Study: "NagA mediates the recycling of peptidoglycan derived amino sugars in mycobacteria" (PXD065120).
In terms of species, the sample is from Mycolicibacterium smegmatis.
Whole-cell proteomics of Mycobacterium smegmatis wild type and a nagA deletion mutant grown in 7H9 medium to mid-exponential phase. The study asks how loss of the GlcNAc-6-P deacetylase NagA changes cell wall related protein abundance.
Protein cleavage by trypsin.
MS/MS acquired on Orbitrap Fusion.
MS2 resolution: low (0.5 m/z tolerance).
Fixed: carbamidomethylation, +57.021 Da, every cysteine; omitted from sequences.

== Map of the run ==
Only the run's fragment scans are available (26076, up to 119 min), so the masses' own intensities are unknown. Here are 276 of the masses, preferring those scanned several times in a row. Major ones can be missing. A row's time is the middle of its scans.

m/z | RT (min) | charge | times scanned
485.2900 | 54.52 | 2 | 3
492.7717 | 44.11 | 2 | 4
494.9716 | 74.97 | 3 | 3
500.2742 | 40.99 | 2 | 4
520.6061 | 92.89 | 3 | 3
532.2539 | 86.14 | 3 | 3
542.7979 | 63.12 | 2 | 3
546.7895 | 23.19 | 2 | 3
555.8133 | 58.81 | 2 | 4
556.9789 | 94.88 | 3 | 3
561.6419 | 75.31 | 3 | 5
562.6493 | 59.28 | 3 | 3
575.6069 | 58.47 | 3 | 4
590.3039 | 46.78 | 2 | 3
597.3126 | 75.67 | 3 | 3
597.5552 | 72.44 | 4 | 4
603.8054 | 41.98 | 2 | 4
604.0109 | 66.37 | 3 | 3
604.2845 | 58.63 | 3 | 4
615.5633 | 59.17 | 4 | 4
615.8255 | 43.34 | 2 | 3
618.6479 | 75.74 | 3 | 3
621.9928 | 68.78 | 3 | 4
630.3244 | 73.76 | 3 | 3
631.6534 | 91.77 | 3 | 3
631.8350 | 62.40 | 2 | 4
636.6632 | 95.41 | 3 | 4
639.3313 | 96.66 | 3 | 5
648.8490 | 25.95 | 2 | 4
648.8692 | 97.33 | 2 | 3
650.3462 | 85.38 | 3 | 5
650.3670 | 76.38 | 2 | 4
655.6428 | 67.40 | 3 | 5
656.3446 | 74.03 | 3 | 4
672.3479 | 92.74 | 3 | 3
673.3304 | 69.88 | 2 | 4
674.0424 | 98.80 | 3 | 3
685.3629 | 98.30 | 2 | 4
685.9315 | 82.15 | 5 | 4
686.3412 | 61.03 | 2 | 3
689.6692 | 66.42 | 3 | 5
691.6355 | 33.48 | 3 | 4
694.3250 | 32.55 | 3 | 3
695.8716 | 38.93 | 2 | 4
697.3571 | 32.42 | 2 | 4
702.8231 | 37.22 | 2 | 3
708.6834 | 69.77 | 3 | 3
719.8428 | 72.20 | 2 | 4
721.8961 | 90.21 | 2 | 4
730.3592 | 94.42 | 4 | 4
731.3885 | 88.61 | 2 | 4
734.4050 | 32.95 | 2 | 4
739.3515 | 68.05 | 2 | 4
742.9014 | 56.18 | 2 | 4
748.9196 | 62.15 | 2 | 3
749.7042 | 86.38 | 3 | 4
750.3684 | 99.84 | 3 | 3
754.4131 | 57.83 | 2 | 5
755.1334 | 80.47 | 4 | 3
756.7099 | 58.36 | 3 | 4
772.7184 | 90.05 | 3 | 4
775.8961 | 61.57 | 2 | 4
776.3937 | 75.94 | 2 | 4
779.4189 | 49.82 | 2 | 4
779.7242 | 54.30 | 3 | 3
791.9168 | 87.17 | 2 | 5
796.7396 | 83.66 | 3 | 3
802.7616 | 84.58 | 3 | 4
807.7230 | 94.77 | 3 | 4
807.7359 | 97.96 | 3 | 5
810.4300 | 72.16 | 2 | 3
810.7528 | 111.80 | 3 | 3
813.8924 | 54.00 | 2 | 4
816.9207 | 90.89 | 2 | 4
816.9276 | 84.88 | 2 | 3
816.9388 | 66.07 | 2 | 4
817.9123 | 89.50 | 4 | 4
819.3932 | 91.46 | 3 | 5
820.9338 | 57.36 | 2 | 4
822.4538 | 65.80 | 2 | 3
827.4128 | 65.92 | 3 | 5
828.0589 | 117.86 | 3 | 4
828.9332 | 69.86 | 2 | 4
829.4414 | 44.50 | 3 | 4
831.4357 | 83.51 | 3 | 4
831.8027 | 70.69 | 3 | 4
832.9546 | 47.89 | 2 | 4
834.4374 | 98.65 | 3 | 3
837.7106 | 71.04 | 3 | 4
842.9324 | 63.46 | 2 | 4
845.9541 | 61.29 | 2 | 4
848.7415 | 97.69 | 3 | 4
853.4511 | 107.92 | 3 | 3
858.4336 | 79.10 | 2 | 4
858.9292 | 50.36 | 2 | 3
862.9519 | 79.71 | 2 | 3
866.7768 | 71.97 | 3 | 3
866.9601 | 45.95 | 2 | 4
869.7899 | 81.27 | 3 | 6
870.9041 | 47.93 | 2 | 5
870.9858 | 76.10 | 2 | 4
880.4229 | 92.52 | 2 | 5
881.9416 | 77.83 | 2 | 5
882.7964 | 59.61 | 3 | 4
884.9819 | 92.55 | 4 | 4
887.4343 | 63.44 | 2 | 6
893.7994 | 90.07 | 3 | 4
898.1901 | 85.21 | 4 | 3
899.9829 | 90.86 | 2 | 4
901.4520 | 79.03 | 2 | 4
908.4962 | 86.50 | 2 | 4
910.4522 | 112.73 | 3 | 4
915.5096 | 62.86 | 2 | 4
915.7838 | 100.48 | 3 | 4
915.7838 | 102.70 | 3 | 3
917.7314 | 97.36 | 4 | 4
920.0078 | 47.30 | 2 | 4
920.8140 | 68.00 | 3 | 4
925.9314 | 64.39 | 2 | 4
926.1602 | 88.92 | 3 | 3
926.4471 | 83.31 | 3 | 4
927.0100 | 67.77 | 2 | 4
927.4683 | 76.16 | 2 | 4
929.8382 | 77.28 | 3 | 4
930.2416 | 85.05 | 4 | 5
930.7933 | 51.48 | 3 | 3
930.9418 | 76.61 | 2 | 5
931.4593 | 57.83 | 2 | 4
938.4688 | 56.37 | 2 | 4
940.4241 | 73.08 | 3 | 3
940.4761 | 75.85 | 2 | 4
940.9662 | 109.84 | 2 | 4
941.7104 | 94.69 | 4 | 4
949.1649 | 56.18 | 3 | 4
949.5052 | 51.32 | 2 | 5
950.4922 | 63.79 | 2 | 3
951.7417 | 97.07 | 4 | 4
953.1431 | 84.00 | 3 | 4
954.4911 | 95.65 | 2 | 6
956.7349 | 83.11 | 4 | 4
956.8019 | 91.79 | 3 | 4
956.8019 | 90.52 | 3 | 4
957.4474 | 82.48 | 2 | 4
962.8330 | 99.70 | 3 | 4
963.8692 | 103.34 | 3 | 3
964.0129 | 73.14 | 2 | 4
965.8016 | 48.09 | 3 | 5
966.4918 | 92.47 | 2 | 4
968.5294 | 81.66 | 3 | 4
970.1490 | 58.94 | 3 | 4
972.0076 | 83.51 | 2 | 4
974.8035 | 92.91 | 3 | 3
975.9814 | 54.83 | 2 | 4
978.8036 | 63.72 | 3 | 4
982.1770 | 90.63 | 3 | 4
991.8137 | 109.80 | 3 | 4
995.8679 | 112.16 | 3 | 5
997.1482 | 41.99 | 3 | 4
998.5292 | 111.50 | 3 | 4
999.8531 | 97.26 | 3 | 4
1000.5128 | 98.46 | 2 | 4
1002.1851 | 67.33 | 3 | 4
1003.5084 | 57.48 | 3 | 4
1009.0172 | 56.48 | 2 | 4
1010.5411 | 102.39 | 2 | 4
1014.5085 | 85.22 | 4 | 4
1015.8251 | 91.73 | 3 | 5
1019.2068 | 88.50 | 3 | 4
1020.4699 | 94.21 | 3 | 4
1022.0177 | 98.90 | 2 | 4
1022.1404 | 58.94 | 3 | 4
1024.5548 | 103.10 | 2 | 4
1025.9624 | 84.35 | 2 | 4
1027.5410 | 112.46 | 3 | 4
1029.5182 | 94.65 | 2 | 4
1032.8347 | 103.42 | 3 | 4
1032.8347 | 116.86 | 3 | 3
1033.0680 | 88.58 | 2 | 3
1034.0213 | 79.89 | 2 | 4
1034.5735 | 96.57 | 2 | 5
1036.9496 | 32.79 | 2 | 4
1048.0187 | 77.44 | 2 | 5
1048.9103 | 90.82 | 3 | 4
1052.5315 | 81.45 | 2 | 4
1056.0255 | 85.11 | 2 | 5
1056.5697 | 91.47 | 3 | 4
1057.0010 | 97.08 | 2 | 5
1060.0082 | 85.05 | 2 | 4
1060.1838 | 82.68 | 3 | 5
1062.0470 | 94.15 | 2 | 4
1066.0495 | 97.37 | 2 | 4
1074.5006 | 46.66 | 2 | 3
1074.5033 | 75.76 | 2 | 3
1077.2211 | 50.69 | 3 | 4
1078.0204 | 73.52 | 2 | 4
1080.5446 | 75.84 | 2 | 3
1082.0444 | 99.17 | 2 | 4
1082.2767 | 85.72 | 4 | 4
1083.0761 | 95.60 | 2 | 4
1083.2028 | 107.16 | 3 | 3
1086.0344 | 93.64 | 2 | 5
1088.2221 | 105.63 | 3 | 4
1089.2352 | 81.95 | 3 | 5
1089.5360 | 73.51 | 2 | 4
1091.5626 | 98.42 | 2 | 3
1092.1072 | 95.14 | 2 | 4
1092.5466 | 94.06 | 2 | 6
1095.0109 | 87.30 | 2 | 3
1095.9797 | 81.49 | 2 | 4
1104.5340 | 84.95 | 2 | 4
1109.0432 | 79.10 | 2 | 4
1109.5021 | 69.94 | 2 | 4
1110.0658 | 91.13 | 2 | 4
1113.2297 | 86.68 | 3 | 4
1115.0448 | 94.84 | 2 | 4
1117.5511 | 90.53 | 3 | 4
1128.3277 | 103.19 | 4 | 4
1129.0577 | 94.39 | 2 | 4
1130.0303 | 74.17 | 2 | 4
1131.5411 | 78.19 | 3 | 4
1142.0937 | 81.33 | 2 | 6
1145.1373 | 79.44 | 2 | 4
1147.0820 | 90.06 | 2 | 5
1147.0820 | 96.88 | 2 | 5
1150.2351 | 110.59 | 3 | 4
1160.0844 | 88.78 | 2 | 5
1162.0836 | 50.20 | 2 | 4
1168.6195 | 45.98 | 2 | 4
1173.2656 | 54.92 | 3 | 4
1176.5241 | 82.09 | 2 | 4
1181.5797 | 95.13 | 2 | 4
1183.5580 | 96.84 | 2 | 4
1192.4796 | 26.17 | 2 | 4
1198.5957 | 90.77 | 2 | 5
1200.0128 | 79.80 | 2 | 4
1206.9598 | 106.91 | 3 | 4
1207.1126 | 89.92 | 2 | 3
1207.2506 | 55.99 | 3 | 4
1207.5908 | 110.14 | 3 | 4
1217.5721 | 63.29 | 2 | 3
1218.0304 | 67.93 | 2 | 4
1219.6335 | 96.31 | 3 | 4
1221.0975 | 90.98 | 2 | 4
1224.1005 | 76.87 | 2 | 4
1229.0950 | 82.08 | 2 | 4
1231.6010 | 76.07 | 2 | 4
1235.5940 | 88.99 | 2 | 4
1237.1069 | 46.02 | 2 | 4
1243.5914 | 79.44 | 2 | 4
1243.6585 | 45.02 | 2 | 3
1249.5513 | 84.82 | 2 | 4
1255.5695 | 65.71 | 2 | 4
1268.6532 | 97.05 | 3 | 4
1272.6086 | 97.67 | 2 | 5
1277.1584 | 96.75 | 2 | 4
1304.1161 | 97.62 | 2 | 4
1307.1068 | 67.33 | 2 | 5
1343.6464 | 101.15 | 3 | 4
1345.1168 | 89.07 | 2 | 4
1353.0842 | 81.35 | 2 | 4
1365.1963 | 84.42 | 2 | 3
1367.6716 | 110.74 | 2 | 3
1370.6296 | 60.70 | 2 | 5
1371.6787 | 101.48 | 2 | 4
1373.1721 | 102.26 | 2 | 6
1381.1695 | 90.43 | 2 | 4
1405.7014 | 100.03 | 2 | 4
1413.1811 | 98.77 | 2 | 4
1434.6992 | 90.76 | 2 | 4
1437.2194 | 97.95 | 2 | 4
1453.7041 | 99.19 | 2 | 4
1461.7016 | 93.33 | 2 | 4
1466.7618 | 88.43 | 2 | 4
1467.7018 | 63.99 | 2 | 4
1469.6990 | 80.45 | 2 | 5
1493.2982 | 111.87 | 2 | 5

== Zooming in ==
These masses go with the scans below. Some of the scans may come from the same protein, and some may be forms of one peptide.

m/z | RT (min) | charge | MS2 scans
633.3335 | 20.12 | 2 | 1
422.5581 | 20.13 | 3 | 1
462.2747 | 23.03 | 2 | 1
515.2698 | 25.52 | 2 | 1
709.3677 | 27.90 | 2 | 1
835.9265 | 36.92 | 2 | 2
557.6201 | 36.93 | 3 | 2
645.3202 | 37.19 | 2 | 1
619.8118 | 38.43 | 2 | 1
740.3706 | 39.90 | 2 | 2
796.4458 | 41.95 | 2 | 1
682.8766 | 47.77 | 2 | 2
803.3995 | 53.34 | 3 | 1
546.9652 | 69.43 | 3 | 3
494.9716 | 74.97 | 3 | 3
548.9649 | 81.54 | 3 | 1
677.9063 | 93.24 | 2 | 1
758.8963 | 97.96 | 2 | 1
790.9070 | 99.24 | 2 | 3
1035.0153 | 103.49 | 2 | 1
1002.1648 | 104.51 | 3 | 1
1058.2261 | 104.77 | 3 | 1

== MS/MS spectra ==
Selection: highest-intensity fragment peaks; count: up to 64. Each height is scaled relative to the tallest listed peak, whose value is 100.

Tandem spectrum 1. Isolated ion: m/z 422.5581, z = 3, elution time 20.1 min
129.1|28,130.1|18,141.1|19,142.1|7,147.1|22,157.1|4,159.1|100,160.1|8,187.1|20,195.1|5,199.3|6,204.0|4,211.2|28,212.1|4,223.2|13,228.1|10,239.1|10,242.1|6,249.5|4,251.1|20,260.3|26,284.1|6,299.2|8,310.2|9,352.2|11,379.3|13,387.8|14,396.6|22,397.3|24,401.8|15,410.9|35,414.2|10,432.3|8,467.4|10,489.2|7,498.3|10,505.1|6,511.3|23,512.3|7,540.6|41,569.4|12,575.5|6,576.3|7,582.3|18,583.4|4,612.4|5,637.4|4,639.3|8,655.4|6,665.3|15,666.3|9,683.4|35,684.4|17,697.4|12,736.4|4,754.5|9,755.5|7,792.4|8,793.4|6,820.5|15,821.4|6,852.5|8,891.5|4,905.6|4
Ranking:
1. DAARPADATHLK (prob. 99%)
Source protein: Formiminoglutamate deiminase (hutF, A0QRN5)
Fragment annotation: 147.1 y1, 260.3 y2, 397.3 y3, 498.3 y4, 569.4 y5, 852.5 y8, 540.6 y10²⁺, 187.1 b2, 414.2 b4, 511.3 b5, 582.3 b6, 697.4 b7, 129.1 y1-H2O, 379.3 y3-H2O, 159.1 a2, 512.3 b5 iso1, 583.4 b6 iso1

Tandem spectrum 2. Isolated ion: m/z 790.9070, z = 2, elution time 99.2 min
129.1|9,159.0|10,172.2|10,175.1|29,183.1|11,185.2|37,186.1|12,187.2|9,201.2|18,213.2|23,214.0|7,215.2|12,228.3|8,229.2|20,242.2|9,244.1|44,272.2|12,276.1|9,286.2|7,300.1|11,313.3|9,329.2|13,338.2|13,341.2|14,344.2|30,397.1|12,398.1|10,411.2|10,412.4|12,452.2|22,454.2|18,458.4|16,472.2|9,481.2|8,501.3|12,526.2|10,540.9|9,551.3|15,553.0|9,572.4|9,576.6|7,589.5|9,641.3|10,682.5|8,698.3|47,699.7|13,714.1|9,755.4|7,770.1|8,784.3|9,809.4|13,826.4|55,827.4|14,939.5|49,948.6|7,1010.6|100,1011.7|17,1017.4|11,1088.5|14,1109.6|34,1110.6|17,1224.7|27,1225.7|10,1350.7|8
Ranking:
1. GADLDVALQFVNYR (prob. 99%)
Source protein: Nucleotide-binding protein MSMEG_1165 (MSMEG_1165, A0QRM0)
Fragment annotation: 175.1 y1, 338.2 y2, 452.2 y3, 551.3 y4, 698.3 y5, 826.4 y6, 939.5 y7, 1010.6 y8, 1109.6 y9, 1224.7 y10, 129.1 b2, 244.1 b3, 472.2 b5, 755.4 b8, 809.4 y6-NH3, 454.2 b5-H2O, 329.2 a4, 827.4 y6 iso1, 1011.7 y8 iso1, 1110.6 y9 iso1, 1225.7 y10 iso1

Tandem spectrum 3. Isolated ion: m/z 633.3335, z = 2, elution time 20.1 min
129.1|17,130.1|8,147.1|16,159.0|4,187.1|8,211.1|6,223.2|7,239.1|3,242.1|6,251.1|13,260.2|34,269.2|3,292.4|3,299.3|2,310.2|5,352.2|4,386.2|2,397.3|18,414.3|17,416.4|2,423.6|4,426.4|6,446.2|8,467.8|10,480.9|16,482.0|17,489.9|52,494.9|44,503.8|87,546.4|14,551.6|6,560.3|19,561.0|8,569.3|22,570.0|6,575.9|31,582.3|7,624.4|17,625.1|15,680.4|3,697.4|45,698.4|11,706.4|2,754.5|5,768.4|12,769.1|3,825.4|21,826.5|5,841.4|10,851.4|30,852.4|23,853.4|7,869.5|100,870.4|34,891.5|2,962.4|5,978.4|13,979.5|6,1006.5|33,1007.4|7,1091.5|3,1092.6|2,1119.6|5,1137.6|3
The same neutral mass as scan 1, in a different charge state and at about the same time. The peaks in common include scan 1's b2, b4, b6, b7, y1, y2, y3 and y5.
Ranking:
1. DAARPADATHLK (prob. 99%)
Source protein: Formiminoglutamate deiminase (hutF, A0QRN5)
Fragment annotation: 147.1 y1, 260.2 y2, 397.3 y3, 569.3 y5, 575.9 y11²⁺, 187.1 b2, 414.3 b4, 582.3 b6, 697.4 b7, 768.4 b8, 869.5 b9, 1006.5 b10, 503.8 b10²⁺, 1119.6 b11, 560.3 b11²⁺, 129.1 y1-H2O, 680.4 b7-NH3, 851.4 b9-H2O, 159.0 a2, 386.2 a4, 624.4 p-H2O²⁺, 698.4 b7 iso1, 870.4 b9 iso1, 1007.4 b10 iso1

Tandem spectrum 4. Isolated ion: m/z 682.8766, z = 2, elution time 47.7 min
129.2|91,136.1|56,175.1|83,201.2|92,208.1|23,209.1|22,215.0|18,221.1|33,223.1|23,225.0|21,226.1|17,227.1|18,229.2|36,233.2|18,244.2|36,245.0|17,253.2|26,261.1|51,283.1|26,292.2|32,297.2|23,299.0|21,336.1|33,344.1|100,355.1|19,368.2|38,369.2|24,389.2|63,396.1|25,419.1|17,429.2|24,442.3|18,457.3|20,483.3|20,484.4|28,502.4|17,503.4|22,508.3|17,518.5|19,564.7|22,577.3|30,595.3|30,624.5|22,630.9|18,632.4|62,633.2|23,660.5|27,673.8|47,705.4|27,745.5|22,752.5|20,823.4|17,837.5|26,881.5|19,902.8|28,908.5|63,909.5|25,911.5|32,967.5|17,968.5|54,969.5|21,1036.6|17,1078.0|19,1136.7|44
Ranking:
1. VEDIYLPYKPK (prob. 99%)
Source protein: RNA binding protein, contains S1 domain (Putative transcriptional accessory protein, RNA binding) (MSMEI_2765, I7G9M1)
Fragment annotation: 244.2 y2, 632.4 y5, 745.5 y6, 908.5 y7, 1136.7 y9, 229.2 b2, 344.1 b3, 457.3 b4, 129.2 y1-H2O, 201.2 a2, 429.2 a4, 705.4 a6, 673.8 p-H2O²⁺, 136.1 Imm-Y, 633.2 y5 iso1, 909.5 y7 iso1

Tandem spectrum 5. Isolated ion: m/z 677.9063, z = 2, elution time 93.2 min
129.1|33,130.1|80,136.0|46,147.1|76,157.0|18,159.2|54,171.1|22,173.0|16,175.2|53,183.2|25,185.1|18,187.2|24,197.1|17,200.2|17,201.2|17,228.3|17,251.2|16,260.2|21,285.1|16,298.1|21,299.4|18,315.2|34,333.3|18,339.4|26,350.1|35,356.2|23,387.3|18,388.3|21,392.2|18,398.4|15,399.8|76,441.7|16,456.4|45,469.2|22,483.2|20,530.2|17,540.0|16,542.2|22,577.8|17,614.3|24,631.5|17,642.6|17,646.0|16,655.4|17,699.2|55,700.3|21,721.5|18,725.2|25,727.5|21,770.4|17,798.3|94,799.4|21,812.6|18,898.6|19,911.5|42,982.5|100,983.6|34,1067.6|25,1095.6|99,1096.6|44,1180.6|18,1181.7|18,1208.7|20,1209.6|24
Ranking:
1. RDDLQAVIALLK (prob. 99%)
Source protein: Nucleotide-binding protein MSMEG_1165 (MSMEG_1165, A0QRM0)
Fragment annotation: 147.1 y1, 260.2 y2, 727.5 y7, 699.2 b6, 350.1 b6²⁺, 798.3 b7, 399.8 b7²⁺, 911.5 b8, 456.4 b8²⁺, 982.5 b9, 1095.6 b10, 1208.7 b11, 130.1 y1-NH3, 356.2 y3-NH3, 483.2 b4-NH3, 770.4 a7, 1067.6 a10, 129.1 a1 or y1-H2O, 700.3 b6 iso1, 799.4 b7 iso1, 983.6 b9 iso1, 1096.6 b10 iso1

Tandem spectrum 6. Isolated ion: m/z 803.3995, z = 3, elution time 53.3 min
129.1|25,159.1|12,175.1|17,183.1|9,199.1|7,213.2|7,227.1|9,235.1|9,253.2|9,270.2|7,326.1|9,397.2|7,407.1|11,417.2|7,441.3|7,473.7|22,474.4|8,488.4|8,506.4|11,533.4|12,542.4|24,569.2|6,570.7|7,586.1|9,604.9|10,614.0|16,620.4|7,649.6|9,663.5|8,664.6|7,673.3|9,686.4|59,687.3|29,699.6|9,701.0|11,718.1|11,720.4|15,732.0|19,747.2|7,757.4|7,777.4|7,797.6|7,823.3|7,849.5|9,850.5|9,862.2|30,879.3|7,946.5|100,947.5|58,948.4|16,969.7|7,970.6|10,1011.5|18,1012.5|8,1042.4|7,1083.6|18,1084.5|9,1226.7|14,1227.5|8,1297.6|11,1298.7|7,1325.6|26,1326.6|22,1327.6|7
Ranking:
1. IRDGEDPLDASGVHPESYPVVR (prob. 99%)
Source protein: RNA binding protein, contains S1 domain (Putative transcriptional accessory protein, RNA binding) (MSMEI_2765, I7G9M1)
Fragment annotation: 175.1 y1, 720.4 y6, 849.5 y7, 946.5 y8, 473.7 y8²⁺, 1083.6 y9, 620.4 y11²⁺, 699.6 y13²⁺, 757.4 y14²⁺, 862.2 y16²⁺, 270.2 b2, 686.4 b6, 1011.5 b9, 506.4 b9²⁺, 1226.7 b12, 614.0 b12²⁺, 1325.6 b13, 663.5 b13²⁺, 732.0 b14²⁺, 253.2 b2-NH3, 604.9 b12-H2O²⁺, 797.6 p-H2O³⁺, 687.3 b6 iso1, 947.5 y8 iso1, 1084.5 y9 iso1, 1227.5 b12 iso1

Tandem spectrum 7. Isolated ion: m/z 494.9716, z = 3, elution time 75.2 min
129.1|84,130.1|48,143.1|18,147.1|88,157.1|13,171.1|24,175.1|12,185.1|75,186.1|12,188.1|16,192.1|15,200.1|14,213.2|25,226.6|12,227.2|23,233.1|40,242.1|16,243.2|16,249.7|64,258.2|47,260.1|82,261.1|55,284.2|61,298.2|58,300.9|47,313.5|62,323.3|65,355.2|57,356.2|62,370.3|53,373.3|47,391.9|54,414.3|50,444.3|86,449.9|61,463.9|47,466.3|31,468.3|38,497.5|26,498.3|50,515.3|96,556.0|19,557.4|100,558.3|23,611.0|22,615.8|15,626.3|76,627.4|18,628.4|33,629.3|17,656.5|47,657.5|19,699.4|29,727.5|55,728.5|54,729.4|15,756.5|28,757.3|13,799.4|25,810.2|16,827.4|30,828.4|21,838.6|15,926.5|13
Against scan 5, this peptide measures about 128.09 Da heavier. Recurring here: scan 5's y1, y2 and y7. Shifted by that mass, divided by the ion's charge: that scan's b6 to 827.4 (b7 here), b6²⁺ to 414.3 (b7²⁺ here), b7 to 926.5 (b8 here), b7²⁺ to 463.9 (b8²⁺ here).
Ranking:
1. KRDDLQAVIALLK (prob. 99%)
Source protein: Nucleotide-binding protein MSMEG_1165 (MSMEG_1165, A0QRM0)
Fragment annotation: 147.1 y1, 260.1 y2, 373.3 y3, 444.3 y4, 557.4 y5, 656.5 y6, 727.5 y7, 143.1 b2²⁺, 515.3 b4, 258.2 b4²⁺, 628.4 b5, 756.5 b6, 827.4 b7, 414.3 b7²⁺, 926.5 b8, 463.9 b8²⁺, 556.0 b10²⁺, 242.1 y2-H2O, 558.3 y5 iso1, 629.3 b5 iso1, 657.5 y6 iso1, 757.3 b6 iso1

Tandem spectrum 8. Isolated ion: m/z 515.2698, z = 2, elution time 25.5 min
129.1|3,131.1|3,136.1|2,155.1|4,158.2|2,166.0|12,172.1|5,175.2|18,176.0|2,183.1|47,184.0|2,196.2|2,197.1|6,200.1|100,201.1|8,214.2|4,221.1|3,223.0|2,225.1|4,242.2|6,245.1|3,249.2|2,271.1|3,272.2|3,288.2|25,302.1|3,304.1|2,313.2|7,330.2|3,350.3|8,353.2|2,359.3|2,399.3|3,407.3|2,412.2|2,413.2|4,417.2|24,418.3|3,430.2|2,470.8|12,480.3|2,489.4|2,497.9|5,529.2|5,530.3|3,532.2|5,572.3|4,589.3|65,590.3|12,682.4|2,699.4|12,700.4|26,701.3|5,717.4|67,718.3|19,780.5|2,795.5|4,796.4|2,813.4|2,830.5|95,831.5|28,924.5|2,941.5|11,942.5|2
Ranking:
1. AQIQGDEIR (prob. 99%)
Source protein: Nucleotide-binding protein MSMEG_1165 (MSMEG_1165, A0QRM0)
Fragment annotation: 175.2 y1, 288.2 y2, 417.2 y3, 532.2 y4, 589.3 y5, 717.4 y6, 359.3 y6²⁺, 830.5 y7, 200.1 b2, 313.2 b3, 158.2 y1-NH3, 271.1 y2-NH3, 399.3 y3-H2O, 572.3 y5-NH3, 699.4 y6-H2O, 700.4 y6-NH3, 813.4 y7-NH3, 941.5 y8-NH3, 470.8 y8-H2O²⁺, 183.1 b2-NH3, 480.3 b5-H2O, 172.1 a2, 418.3 y3 iso1, 590.3 y5 iso1, 701.3 y6-NH3 iso1, 718.3 y6 iso1, 831.5 y7 iso1, 942.5 y8-NH3 iso1

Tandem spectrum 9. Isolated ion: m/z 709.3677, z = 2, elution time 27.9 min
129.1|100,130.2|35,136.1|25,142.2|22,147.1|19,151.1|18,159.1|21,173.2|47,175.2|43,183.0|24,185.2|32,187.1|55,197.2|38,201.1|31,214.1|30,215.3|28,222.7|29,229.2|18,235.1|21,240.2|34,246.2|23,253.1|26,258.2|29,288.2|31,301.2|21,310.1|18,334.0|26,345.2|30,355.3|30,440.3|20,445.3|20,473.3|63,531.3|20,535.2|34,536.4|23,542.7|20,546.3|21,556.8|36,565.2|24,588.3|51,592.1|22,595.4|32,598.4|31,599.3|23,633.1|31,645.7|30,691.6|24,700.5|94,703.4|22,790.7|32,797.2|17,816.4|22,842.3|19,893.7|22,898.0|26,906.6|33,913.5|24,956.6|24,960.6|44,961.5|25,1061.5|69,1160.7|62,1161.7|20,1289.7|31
Ranking:
1. KEVTGSLDDGQLR (prob. 99%)
Source protein: RNA binding protein, contains S1 domain (Putative transcriptional accessory protein, RNA binding) (MSMEI_2765, I7G9M1)
Fragment annotation: 175.2 y1, 288.2 y2, 473.3 y4, 588.3 y5, 703.4 y6, 816.4 y7, 960.6 y9, 1061.5 y10, 531.3 y10²⁺, 1160.7 y11, 1289.7 y12, 258.2 b2, 240.2 b2-H2O, 440.3 b4-H2O, 700.5 p-H2O²⁺, 961.5 y9 iso1, 1161.7 y11 iso1

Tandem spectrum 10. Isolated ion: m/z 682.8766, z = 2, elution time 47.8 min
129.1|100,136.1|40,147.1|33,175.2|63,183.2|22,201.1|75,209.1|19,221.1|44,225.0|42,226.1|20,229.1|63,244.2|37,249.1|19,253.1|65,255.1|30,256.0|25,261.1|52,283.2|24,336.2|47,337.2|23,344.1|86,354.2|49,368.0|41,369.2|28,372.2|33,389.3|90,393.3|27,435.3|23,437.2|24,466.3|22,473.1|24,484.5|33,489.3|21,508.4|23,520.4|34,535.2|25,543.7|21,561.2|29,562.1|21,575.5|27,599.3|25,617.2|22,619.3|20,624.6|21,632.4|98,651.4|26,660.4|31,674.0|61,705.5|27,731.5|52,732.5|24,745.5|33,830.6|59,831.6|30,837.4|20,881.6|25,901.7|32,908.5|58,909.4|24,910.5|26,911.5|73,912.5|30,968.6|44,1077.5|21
Same precursor as scan 4 and at about the same time. Shared peaks include scan 4's b2, b3, y2, y5, y6 and y7.
Ranking:
1. VEDIYLPYKPK (prob. 99%)
Source protein: RNA binding protein, contains S1 domain (Putative transcriptional accessory protein, RNA binding) (MSMEI_2765, I7G9M1)
Fragment annotation: 147.1 y1, 244.2 y2, 372.2 y3, 535.2 y4, 632.4 y5, 745.5 y6, 908.5 y7, 229.1 b2, 344.1 b3, 830.6 b7, 129.1 y1-H2O, 354.2 y3-H2O, 201.1 a2, 674.0 p-H2O²⁺, 136.1 Imm-Y, 831.6 b7 iso1, 909.4 y7 iso1

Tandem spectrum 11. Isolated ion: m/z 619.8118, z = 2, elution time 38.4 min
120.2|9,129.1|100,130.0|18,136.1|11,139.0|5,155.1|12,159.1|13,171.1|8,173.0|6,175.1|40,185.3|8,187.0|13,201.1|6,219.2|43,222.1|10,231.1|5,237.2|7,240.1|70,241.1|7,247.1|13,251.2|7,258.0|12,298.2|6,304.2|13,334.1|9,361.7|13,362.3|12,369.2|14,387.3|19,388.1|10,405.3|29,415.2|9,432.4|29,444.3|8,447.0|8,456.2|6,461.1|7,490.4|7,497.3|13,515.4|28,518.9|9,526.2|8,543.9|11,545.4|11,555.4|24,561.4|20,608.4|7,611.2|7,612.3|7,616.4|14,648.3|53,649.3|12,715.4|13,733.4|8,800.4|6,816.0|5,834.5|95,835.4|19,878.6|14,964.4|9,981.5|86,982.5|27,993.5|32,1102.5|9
Ranking:
1. EKFWSEGSLR (prob. 99%)
Source protein: RNA binding protein, contains S1 domain (Putative transcriptional accessory protein, RNA binding) (MSMEI_2765, I7G9M1)
Fragment annotation: 175.1 y1, 432.4 y4, 561.4 y5, 648.3 y6, 834.5 y7, 981.5 y8, 555.4 y9²⁺, 405.3 b3, 415.2 y4-NH3, 240.1 b2-H2O, 387.3 b3-H2O, 120.2 Imm-F, 159.1 Imm-W, 649.3 y6 iso1, 835.4 y7 iso1, 982.5 y8 iso1

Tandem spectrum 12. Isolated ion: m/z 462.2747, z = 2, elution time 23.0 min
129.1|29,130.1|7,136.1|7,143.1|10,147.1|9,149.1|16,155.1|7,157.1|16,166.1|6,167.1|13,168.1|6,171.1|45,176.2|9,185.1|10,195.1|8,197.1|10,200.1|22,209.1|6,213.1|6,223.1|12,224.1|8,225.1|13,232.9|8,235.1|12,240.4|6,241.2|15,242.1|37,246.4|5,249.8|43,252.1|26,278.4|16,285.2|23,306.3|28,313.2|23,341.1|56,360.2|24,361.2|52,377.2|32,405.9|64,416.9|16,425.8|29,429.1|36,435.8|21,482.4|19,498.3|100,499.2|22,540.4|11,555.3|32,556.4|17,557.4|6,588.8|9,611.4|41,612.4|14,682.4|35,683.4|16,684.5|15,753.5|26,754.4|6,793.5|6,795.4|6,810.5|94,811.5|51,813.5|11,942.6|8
Ranking:
1. IGAAIHSVR (prob. 99%)
Source protein: Formiminoglutamate deiminase (hutF, A0QRN5)
Fragment annotation: 361.2 y3, 498.3 y4, 249.8 y4²⁺, 611.4 y5, 306.3 y5²⁺, 682.4 y6, 753.5 y7, 377.2 y7²⁺, 810.5 y8, 405.9 y8²⁺, 171.1 b2, 242.1 b3, 313.2 b4, 157.1 y1-H2O, 793.5 y8-NH3, 143.1 a2, 285.2 a4, 499.2 y4 iso1, 612.4 y5 iso1, 683.4 y6 iso1, 754.4 y7 iso1, 811.5 y8 iso1

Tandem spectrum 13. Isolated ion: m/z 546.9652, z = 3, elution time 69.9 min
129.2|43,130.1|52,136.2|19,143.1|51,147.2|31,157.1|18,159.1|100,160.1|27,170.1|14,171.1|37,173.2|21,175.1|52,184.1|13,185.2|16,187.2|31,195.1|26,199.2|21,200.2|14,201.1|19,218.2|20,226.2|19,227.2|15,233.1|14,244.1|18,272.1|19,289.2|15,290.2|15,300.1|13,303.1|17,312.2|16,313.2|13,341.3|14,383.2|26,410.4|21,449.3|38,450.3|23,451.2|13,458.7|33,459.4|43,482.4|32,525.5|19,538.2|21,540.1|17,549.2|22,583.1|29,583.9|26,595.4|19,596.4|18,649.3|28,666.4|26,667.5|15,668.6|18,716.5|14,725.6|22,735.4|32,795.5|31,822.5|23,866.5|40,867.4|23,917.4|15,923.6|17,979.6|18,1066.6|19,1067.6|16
Ranking:
1. VSGVTESLAEAIVAHR (prob. 99%)
Source protein: RNA binding protein, contains S1 domain (Putative transcriptional accessory protein, RNA binding) (MSMEI_2765, I7G9M1)
Fragment annotation: 175.1 y1, 312.2 y2, 383.2 y3, 482.4 y4, 595.4 y5, 666.4 y6, 795.5 y7, 866.5 y8, 979.6 y9, 1066.6 y10, 187.2 b2, 244.1 b3, 226.2 b3-H2O, 159.1 a2, 667.5 y6 iso1, 867.4 y8 iso1, 1067.6 y10 iso1

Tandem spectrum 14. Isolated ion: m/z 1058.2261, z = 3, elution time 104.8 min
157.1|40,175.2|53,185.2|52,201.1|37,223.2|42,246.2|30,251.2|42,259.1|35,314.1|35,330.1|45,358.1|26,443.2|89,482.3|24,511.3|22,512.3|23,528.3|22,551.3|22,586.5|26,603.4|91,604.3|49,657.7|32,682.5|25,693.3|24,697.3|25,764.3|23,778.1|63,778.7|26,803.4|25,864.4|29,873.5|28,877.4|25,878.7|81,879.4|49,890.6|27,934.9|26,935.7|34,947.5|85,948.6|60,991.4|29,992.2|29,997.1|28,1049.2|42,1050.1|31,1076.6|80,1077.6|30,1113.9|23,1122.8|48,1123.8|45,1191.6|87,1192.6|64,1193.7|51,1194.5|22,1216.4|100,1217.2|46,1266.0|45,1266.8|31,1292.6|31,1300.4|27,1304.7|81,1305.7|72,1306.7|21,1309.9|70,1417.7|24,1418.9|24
Ranking:
1. LAEELSVGEHQVAAAIHLLDEGSTVPFIAR (prob. 99%)
Source protein: RNA binding protein, contains S1 domain (Putative transcriptional accessory protein, RNA binding) (MSMEI_2765, I7G9M1)
Fragment annotation: 175.2 y1, 246.2 y2, 603.4 y5, 803.4 y7, 890.6 y8, 947.5 y9, 1076.6 y10, 1191.6 y11, 1304.7 y12, 1417.7 y13, 778.1 y14²⁺, 1216.4 y23²⁺, 1266.0 y24²⁺, 997.1 y28³⁺, 185.2 b2, 314.1 b3, 443.2 b4, 1292.6 b12, 682.5 b13²⁺, 878.7 b17²⁺, 934.9 b18²⁺, 1049.2 b20²⁺, 1113.9 b21²⁺, 1300.4 y25-H2O²⁺, 528.3 a5, 157.1 a2 or y1-H2O, 873.5 y8-NH3 or y25³⁺, 948.6 y9 iso1, 1077.6 y10 iso1, 1192.6 y11 iso1, 1305.7 y12 iso1, 1418.9 y13 iso1

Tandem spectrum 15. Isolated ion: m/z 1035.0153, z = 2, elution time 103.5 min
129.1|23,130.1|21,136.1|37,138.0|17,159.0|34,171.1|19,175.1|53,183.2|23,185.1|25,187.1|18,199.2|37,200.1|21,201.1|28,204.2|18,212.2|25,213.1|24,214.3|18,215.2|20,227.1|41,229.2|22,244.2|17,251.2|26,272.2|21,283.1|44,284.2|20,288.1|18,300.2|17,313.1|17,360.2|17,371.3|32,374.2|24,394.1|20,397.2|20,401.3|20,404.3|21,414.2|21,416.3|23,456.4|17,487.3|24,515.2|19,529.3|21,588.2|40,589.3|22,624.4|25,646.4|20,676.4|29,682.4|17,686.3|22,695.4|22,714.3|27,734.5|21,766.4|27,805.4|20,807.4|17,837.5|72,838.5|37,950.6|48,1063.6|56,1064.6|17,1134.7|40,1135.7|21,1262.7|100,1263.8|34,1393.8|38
Ranking:
1. YDDPNAMGAALIAAAHAAGIR (prob. 99%)
Source protein: Formiminoglutamate deiminase (hutF, A0QRN5)
Fragment annotation: 175.1 y1, 288.1 y2, 416.3 y4, 487.3 y5, 624.4 y6, 695.4 y7, 766.4 y8, 837.5 y9, 950.6 y10, 1063.6 y11, 1134.7 y12, 1262.7 y14, 1393.8 y15, 394.1 b3, 676.4 b6, 807.4 b7, 588.2 b5-NH3, 251.2 a2, 838.5 y9 iso1, 1064.6 y11 iso1, 1135.7 y12 iso1, 1263.8 y14 iso1

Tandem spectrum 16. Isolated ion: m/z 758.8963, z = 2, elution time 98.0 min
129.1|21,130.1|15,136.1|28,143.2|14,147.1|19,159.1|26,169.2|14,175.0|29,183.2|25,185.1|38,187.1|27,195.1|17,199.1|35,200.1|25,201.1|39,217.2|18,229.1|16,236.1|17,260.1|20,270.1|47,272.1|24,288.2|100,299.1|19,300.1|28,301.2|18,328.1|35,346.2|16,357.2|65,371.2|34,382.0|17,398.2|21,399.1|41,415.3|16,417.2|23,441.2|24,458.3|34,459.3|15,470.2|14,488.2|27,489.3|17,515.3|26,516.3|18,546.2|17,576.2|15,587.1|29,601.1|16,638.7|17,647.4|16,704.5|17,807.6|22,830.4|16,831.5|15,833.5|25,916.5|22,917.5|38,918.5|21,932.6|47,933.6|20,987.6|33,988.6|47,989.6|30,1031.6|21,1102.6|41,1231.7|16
Ranking:
1. ETDALASELIADIR (prob. 99%)
Source protein: RNA binding protein, contains S1 domain (Putative transcriptional accessory protein, RNA binding) (MSMEI_2765, I7G9M1)
Fragment annotation: 175.0 y1, 288.2 y2, 587.1 y5, 415.3 y7²⁺, 916.5 y8, 987.6 y9, 346.2 b3, 417.2 b4, 601.1 b6, 270.1 y2-H2O, 328.1 b3-H2O, 399.1 b4-H2O

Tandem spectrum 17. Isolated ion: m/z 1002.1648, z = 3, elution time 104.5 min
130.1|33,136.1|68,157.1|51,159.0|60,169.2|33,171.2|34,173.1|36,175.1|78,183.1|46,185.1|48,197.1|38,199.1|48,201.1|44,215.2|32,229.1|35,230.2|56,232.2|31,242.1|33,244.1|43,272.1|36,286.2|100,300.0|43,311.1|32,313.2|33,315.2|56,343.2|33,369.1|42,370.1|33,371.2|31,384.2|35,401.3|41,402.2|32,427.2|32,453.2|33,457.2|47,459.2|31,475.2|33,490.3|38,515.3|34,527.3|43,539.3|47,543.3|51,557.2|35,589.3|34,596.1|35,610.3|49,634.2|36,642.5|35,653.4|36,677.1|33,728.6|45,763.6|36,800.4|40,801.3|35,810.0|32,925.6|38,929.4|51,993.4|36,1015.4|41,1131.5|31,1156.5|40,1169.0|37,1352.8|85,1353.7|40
Ranking:
1. LGDISAAIGAVADDYGYPVNLEFGGHGLGR (prob. 99%)
Source protein: Methionine aminopeptidase (map, A0R2B3)
Fragment annotation: 175.1 y1, 232.2 y2, 539.3 y5, 653.4 y7, 800.4 y8, 929.4 y9, 1156.5 y11, 1352.8 y13, 286.2 b3, 557.2 b6, 157.1 y1-H2O, 384.2 y4-H2O, 610.3 b7-H2O, 136.1 Imm-Y, 1353.7 y13 iso1

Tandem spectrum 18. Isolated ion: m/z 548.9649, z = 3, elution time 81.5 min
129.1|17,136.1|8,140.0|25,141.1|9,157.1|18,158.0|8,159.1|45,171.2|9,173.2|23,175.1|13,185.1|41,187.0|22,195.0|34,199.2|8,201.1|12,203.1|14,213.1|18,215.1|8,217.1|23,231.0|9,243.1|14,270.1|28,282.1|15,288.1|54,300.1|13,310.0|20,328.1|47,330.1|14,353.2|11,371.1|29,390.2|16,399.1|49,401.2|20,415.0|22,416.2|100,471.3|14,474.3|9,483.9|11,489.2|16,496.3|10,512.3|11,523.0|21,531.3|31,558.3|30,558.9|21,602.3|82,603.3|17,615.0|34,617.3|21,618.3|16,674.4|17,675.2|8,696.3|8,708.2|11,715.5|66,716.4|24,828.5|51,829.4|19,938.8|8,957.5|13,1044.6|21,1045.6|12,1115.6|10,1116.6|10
Compared with scan 16, this peptide measures about 128.09 Da heavier. Moved by the same mass: that scan's y2 to 416.2 (y3 here), y5 to 715.5 (y6 here), y8 to 1044.6 (y9 here), y9 to 1115.6 (y10 here).
Ranking:
1. ETDALASELIADIRK (prob. 99%)
Source protein: RNA binding protein, contains S1 domain (Putative transcriptional accessory protein, RNA binding) (MSMEI_2765, I7G9M1)
Fragment annotation: 416.2 y3, 531.3 y4, 602.3 y5, 715.5 y6, 828.5 y7, 415.0 y7²⁺, 957.5 y8, 1044.6 y9, 523.0 y9²⁺, 1115.6 y10, 615.0 y11²⁺, 231.0 b2, 129.1 y1-H2O, 213.1 b2-H2O, 328.1 b3-H2O, 399.1 b4-H2O, 512.3 b5-H2O, 203.1 a2, 603.3 y5 iso1, 716.4 y6 iso1, 829.4 y7 iso1, 1045.6 y9 iso1

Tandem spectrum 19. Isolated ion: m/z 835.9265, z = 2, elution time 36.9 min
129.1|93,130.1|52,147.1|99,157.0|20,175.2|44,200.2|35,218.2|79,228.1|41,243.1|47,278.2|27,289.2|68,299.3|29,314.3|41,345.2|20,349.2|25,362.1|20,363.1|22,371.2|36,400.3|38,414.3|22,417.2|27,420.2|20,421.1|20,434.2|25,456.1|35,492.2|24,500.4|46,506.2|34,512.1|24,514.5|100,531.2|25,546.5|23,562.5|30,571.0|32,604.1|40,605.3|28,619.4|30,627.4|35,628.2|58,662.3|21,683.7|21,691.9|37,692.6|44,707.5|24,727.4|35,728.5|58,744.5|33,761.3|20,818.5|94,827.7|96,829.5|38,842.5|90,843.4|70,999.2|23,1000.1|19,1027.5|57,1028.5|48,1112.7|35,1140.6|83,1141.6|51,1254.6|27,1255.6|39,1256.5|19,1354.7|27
Ranking:
1. VDRQEVDNALNQAAK (prob. 99%)
Source protein: Nucleotide-binding protein MSMEG_1165 (MSMEG_1165, A0QRM0)
Fragment annotation: 147.1 y1, 218.2 y2, 289.2 y3, 417.2 y4, 531.2 y5, 829.5 y8, 371.2 b3, 628.2 b5, 727.4 b6, 842.5 b7, 1027.5 b9, 1140.6 b10, 571.0 b10²⁺, 1254.6 b11, 691.9 b12²⁺, 129.1 y1-H2O, 200.2 y2-H2O, 1354.7 a12, 1028.5 b9 iso1, 1141.6 b10 iso1

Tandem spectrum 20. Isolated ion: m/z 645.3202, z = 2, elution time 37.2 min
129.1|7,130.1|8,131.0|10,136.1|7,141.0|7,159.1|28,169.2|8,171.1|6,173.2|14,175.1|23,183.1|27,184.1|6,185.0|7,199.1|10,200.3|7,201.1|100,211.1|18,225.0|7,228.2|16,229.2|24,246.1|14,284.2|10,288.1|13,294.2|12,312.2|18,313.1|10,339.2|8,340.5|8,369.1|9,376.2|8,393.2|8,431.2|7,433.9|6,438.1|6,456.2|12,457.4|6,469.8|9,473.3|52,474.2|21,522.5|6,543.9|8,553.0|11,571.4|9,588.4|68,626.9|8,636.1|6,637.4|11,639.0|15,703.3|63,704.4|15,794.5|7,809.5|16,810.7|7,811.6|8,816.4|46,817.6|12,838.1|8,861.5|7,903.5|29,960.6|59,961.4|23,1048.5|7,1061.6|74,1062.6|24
Compared with scan 9, the neutral mass is about 128.10 Da lighter. The peaks in common include that scan's y1, y2, y4, y5, y6, y7, y9 and y10.
Ranking:
1. EVTGSLDDGQLR (prob. 99%)
Source protein: RNA binding protein, contains S1 domain (Putative transcriptional accessory protein, RNA binding) (MSMEI_2765, I7G9M1)
Fragment annotation: 175.1 y1, 288.1 y2, 473.3 y4, 588.4 y5, 703.3 y6, 816.4 y7, 903.5 y8, 960.6 y9, 1061.6 y10, 229.2 b2, 474.2 b5, 571.4 y5-NH3, 211.1 b2-H2O, 312.2 b3-H2O, 369.1 b4-H2O, 456.2 b5-H2O, 201.1 a2, 704.4 y6 iso1, 817.6 y7 iso1, 961.4 y9 iso1, 1062.6 y10 iso1

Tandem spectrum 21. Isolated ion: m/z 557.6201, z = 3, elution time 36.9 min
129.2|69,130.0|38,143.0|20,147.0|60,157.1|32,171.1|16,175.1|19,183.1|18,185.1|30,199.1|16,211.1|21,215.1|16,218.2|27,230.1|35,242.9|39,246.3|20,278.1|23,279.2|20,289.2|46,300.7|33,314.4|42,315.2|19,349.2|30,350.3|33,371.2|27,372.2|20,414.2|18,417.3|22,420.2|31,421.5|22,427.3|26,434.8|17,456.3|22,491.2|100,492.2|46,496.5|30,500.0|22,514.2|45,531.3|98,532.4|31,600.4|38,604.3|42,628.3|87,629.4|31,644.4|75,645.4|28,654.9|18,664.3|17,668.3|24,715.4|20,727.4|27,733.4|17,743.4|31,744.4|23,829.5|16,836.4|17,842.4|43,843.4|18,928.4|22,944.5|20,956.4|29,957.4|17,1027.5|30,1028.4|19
The same neutral mass as scan 19, at another charge and at about the same time. The peaks in common include scan 19's b7, b9, y1, y2, y3, y4, y5 and y8.
Ranking:
1. VDRQEVDNALNQAAK (prob. 99%)
Source protein: Nucleotide-binding protein MSMEG_1165 (MSMEG_1165, A0QRM0)
Fragment annotation: 147.0 y1, 218.2 y2, 289.2 y3, 417.3 y4, 531.3 y5, 644.4 y6, 715.4 y7, 829.5 y8, 944.5 y9, 215.1 b2, 371.2 b3, 628.3 b5, 842.4 b7, 956.4 b8, 1027.5 b9, 514.2 b9²⁺, 129.2 y1-H2O, 727.4 b6 or b13²⁺, 532.4 y5 iso1, 629.4 b5 iso1, 645.4 y6 iso1, 843.4 b7 iso1, 957.4 b8 iso1, 1028.4 b9 iso1

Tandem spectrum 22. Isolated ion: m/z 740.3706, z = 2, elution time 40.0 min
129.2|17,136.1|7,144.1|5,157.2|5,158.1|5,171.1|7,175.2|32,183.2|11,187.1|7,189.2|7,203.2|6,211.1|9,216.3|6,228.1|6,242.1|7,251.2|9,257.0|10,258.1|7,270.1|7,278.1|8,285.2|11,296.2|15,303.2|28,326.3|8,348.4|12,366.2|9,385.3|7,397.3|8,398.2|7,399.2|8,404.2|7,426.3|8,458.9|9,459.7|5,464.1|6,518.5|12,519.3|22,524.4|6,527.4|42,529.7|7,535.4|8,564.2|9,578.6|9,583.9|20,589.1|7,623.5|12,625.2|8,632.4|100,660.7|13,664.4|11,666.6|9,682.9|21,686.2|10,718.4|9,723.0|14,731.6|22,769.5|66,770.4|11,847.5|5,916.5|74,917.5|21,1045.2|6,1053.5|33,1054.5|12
Ranking:
1. DTPLHFHLSEQR (prob. 99%)
Source protein: Formiminoglutamate deiminase (hutF, A0QRN5)
Fragment annotation: 175.2 y1, 303.2 y2, 519.3 y4, 632.4 y5, 769.5 y6, 385.3 y6²⁺, 916.5 y7, 458.9 y7²⁺, 1053.5 y8, 527.4 y8²⁺, 583.9 y9²⁺, 682.9 y11²⁺, 564.2 b5, 157.2 y1-H2O, 158.1 y1-NH3, 285.2 y2-H2O, 518.5 y8-H2O²⁺, 623.5 y10-H2O²⁺, 296.2 b3-H2O, 189.2 a2, 399.2 a4, 731.6 p-H2O²⁺, 770.4 y6 iso1, 917.5 y7 iso1, 1054.5 y8 iso1

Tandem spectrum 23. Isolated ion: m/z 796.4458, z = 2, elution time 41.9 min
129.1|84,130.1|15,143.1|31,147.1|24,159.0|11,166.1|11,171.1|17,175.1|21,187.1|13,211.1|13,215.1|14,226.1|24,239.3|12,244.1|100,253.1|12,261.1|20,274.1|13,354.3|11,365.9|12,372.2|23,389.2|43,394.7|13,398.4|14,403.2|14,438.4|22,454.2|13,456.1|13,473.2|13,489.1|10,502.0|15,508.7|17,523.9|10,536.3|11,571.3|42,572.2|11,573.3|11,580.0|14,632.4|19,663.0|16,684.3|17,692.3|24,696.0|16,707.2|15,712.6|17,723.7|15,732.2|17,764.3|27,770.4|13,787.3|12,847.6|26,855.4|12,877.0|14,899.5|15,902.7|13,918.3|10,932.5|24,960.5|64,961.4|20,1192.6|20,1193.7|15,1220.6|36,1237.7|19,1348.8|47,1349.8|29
Relative to scan 4, this peptide measures about 227.14 Da heavier. The peaks in common include that scan's y2 and y5. Shifted by that mass: scan 4's b2 to 456.1 (b4 here), b3 to 571.3 (b5 here), b4 to 684.3 (b6 here).
Ranking:
1. ARVEDIYLPYKPK (prob. 99%)
Source protein: RNA binding protein, contains S1 domain (Putative transcriptional accessory protein, RNA binding) (MSMEI_2765, I7G9M1)
Fragment annotation: 147.1 y1, 244.1 y2, 372.2 y3, 632.4 y5, 456.1 b4, 571.3 b5, 684.3 b6, 960.5 b8, 1220.6 b10, 1348.8 b11, 129.1 y1-H2O, 226.1 y2-H2O, 354.3 y3-H2O, 211.1 b2-NH3, 932.5 a8, 1192.6 a10, 787.3 p-H2O²⁺, 572.2 b5 iso1, 961.4 b8 iso1, 1349.8 b11 iso1

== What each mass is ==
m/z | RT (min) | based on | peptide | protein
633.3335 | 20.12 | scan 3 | DAARPADATHLK | hutF
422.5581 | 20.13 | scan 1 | DAARPADATHLK | hutF
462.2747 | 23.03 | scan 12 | IGAAIHSVR | hutF
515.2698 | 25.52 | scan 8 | AQIQGDEIR | MSMEG_1165
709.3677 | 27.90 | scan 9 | KEVTGSLDDGQLR | RNA binding protein, contains S1 domain (Putative transcriptional accessory protein, RNA binding) (I7G9M1)
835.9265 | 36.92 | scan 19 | VDRQEVDNALNQAAK | MSMEG_1165
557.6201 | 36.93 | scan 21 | VDRQEVDNALNQAAK | MSMEG_1165
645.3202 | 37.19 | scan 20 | EVTGSLDDGQLR | RNA binding protein, contains S1 domain (Putative transcriptional accessory protein, RNA binding) (I7G9M1)
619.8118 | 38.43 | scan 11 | EKFWSEGSLR | RNA binding protein, contains S1 domain (Putative transcriptional accessory protein, RNA binding) (I7G9M1)
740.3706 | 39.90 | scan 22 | DTPLHFHLSEQR | hutF
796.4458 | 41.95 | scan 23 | ARVEDIYLPYKPK | RNA binding protein, contains S1 domain (Putative transcriptional accessory protein, RNA binding) (I7G9M1)
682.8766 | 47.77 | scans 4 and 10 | VEDIYLPYKPK | RNA binding protein, contains S1 domain (Putative transcriptional accessory protein, RNA binding) (I7G9M1)
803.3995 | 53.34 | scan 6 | IRDGEDPLDASGVHPESYPVVR | RNA binding protein, contains S1 domain (Putative transcriptional accessory protein, RNA binding) (I7G9M1)
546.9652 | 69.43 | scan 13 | VSGVTESLAEAIVAHR | RNA binding protein, contains S1 domain (Putative transcriptional accessory protein, RNA binding) (I7G9M1)
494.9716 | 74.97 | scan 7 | KRDDLQAVIALLK | MSMEG_1165
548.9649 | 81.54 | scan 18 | ETDALASELIADIRK | RNA binding protein, contains S1 domain (Putative transcriptional accessory protein, RNA binding) (I7G9M1)
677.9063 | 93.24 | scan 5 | RDDLQAVIALLK | MSMEG_1165
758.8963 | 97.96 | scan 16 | ETDALASELIADIR | RNA binding protein, contains S1 domain (Putative transcriptional accessory protein, RNA binding) (I7G9M1)
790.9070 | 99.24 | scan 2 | GADLDVALQFVNYR | MSMEG_1165
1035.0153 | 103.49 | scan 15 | YDDPNAMGAALIAAAHAAGIR | hutF
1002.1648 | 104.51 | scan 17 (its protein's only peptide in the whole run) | LGDISAAIGAVADDYGYPVNLEFGGHGLGR | map (rests on one peptide)
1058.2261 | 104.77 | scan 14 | LAEELSVGEHQVAAAIHLLDEGSTVPFIAR | RNA binding protein, contains S1 domain (Putative transcriptional accessory protein, RNA binding) (I7G9M1)

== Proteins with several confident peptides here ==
- Scans 1, 3, 12, 15 and 22: 4 peptides of Formiminoglutamate deiminase (hutF, A0QRN5). These scans cover residues 35-46, 129-149, 196-204 and 222-233 of its 443 residues.
- Scans 2, 5, 7, 8, 19 and 21: 5 peptides of Nucleotide-binding protein MSMEG_1165 (MSMEG_1165, A0QRM0). These scans cover residues 12-26, 124-132 and 137-163 of its 163 residues.
- Scans 4, 6, 9, 10, 11, 13, 14, 16, 18, 20 and 23: 10 peptides of RNA binding protein, contains S1 domain (Putative transcriptional accessory protein, RNA binding) (MSMEI_2765, I7G9M1). These scans cover residues 21-50, 53-65, 109-121, 191-200, 401-415, 520-535 and 567-588 of its 800 residues.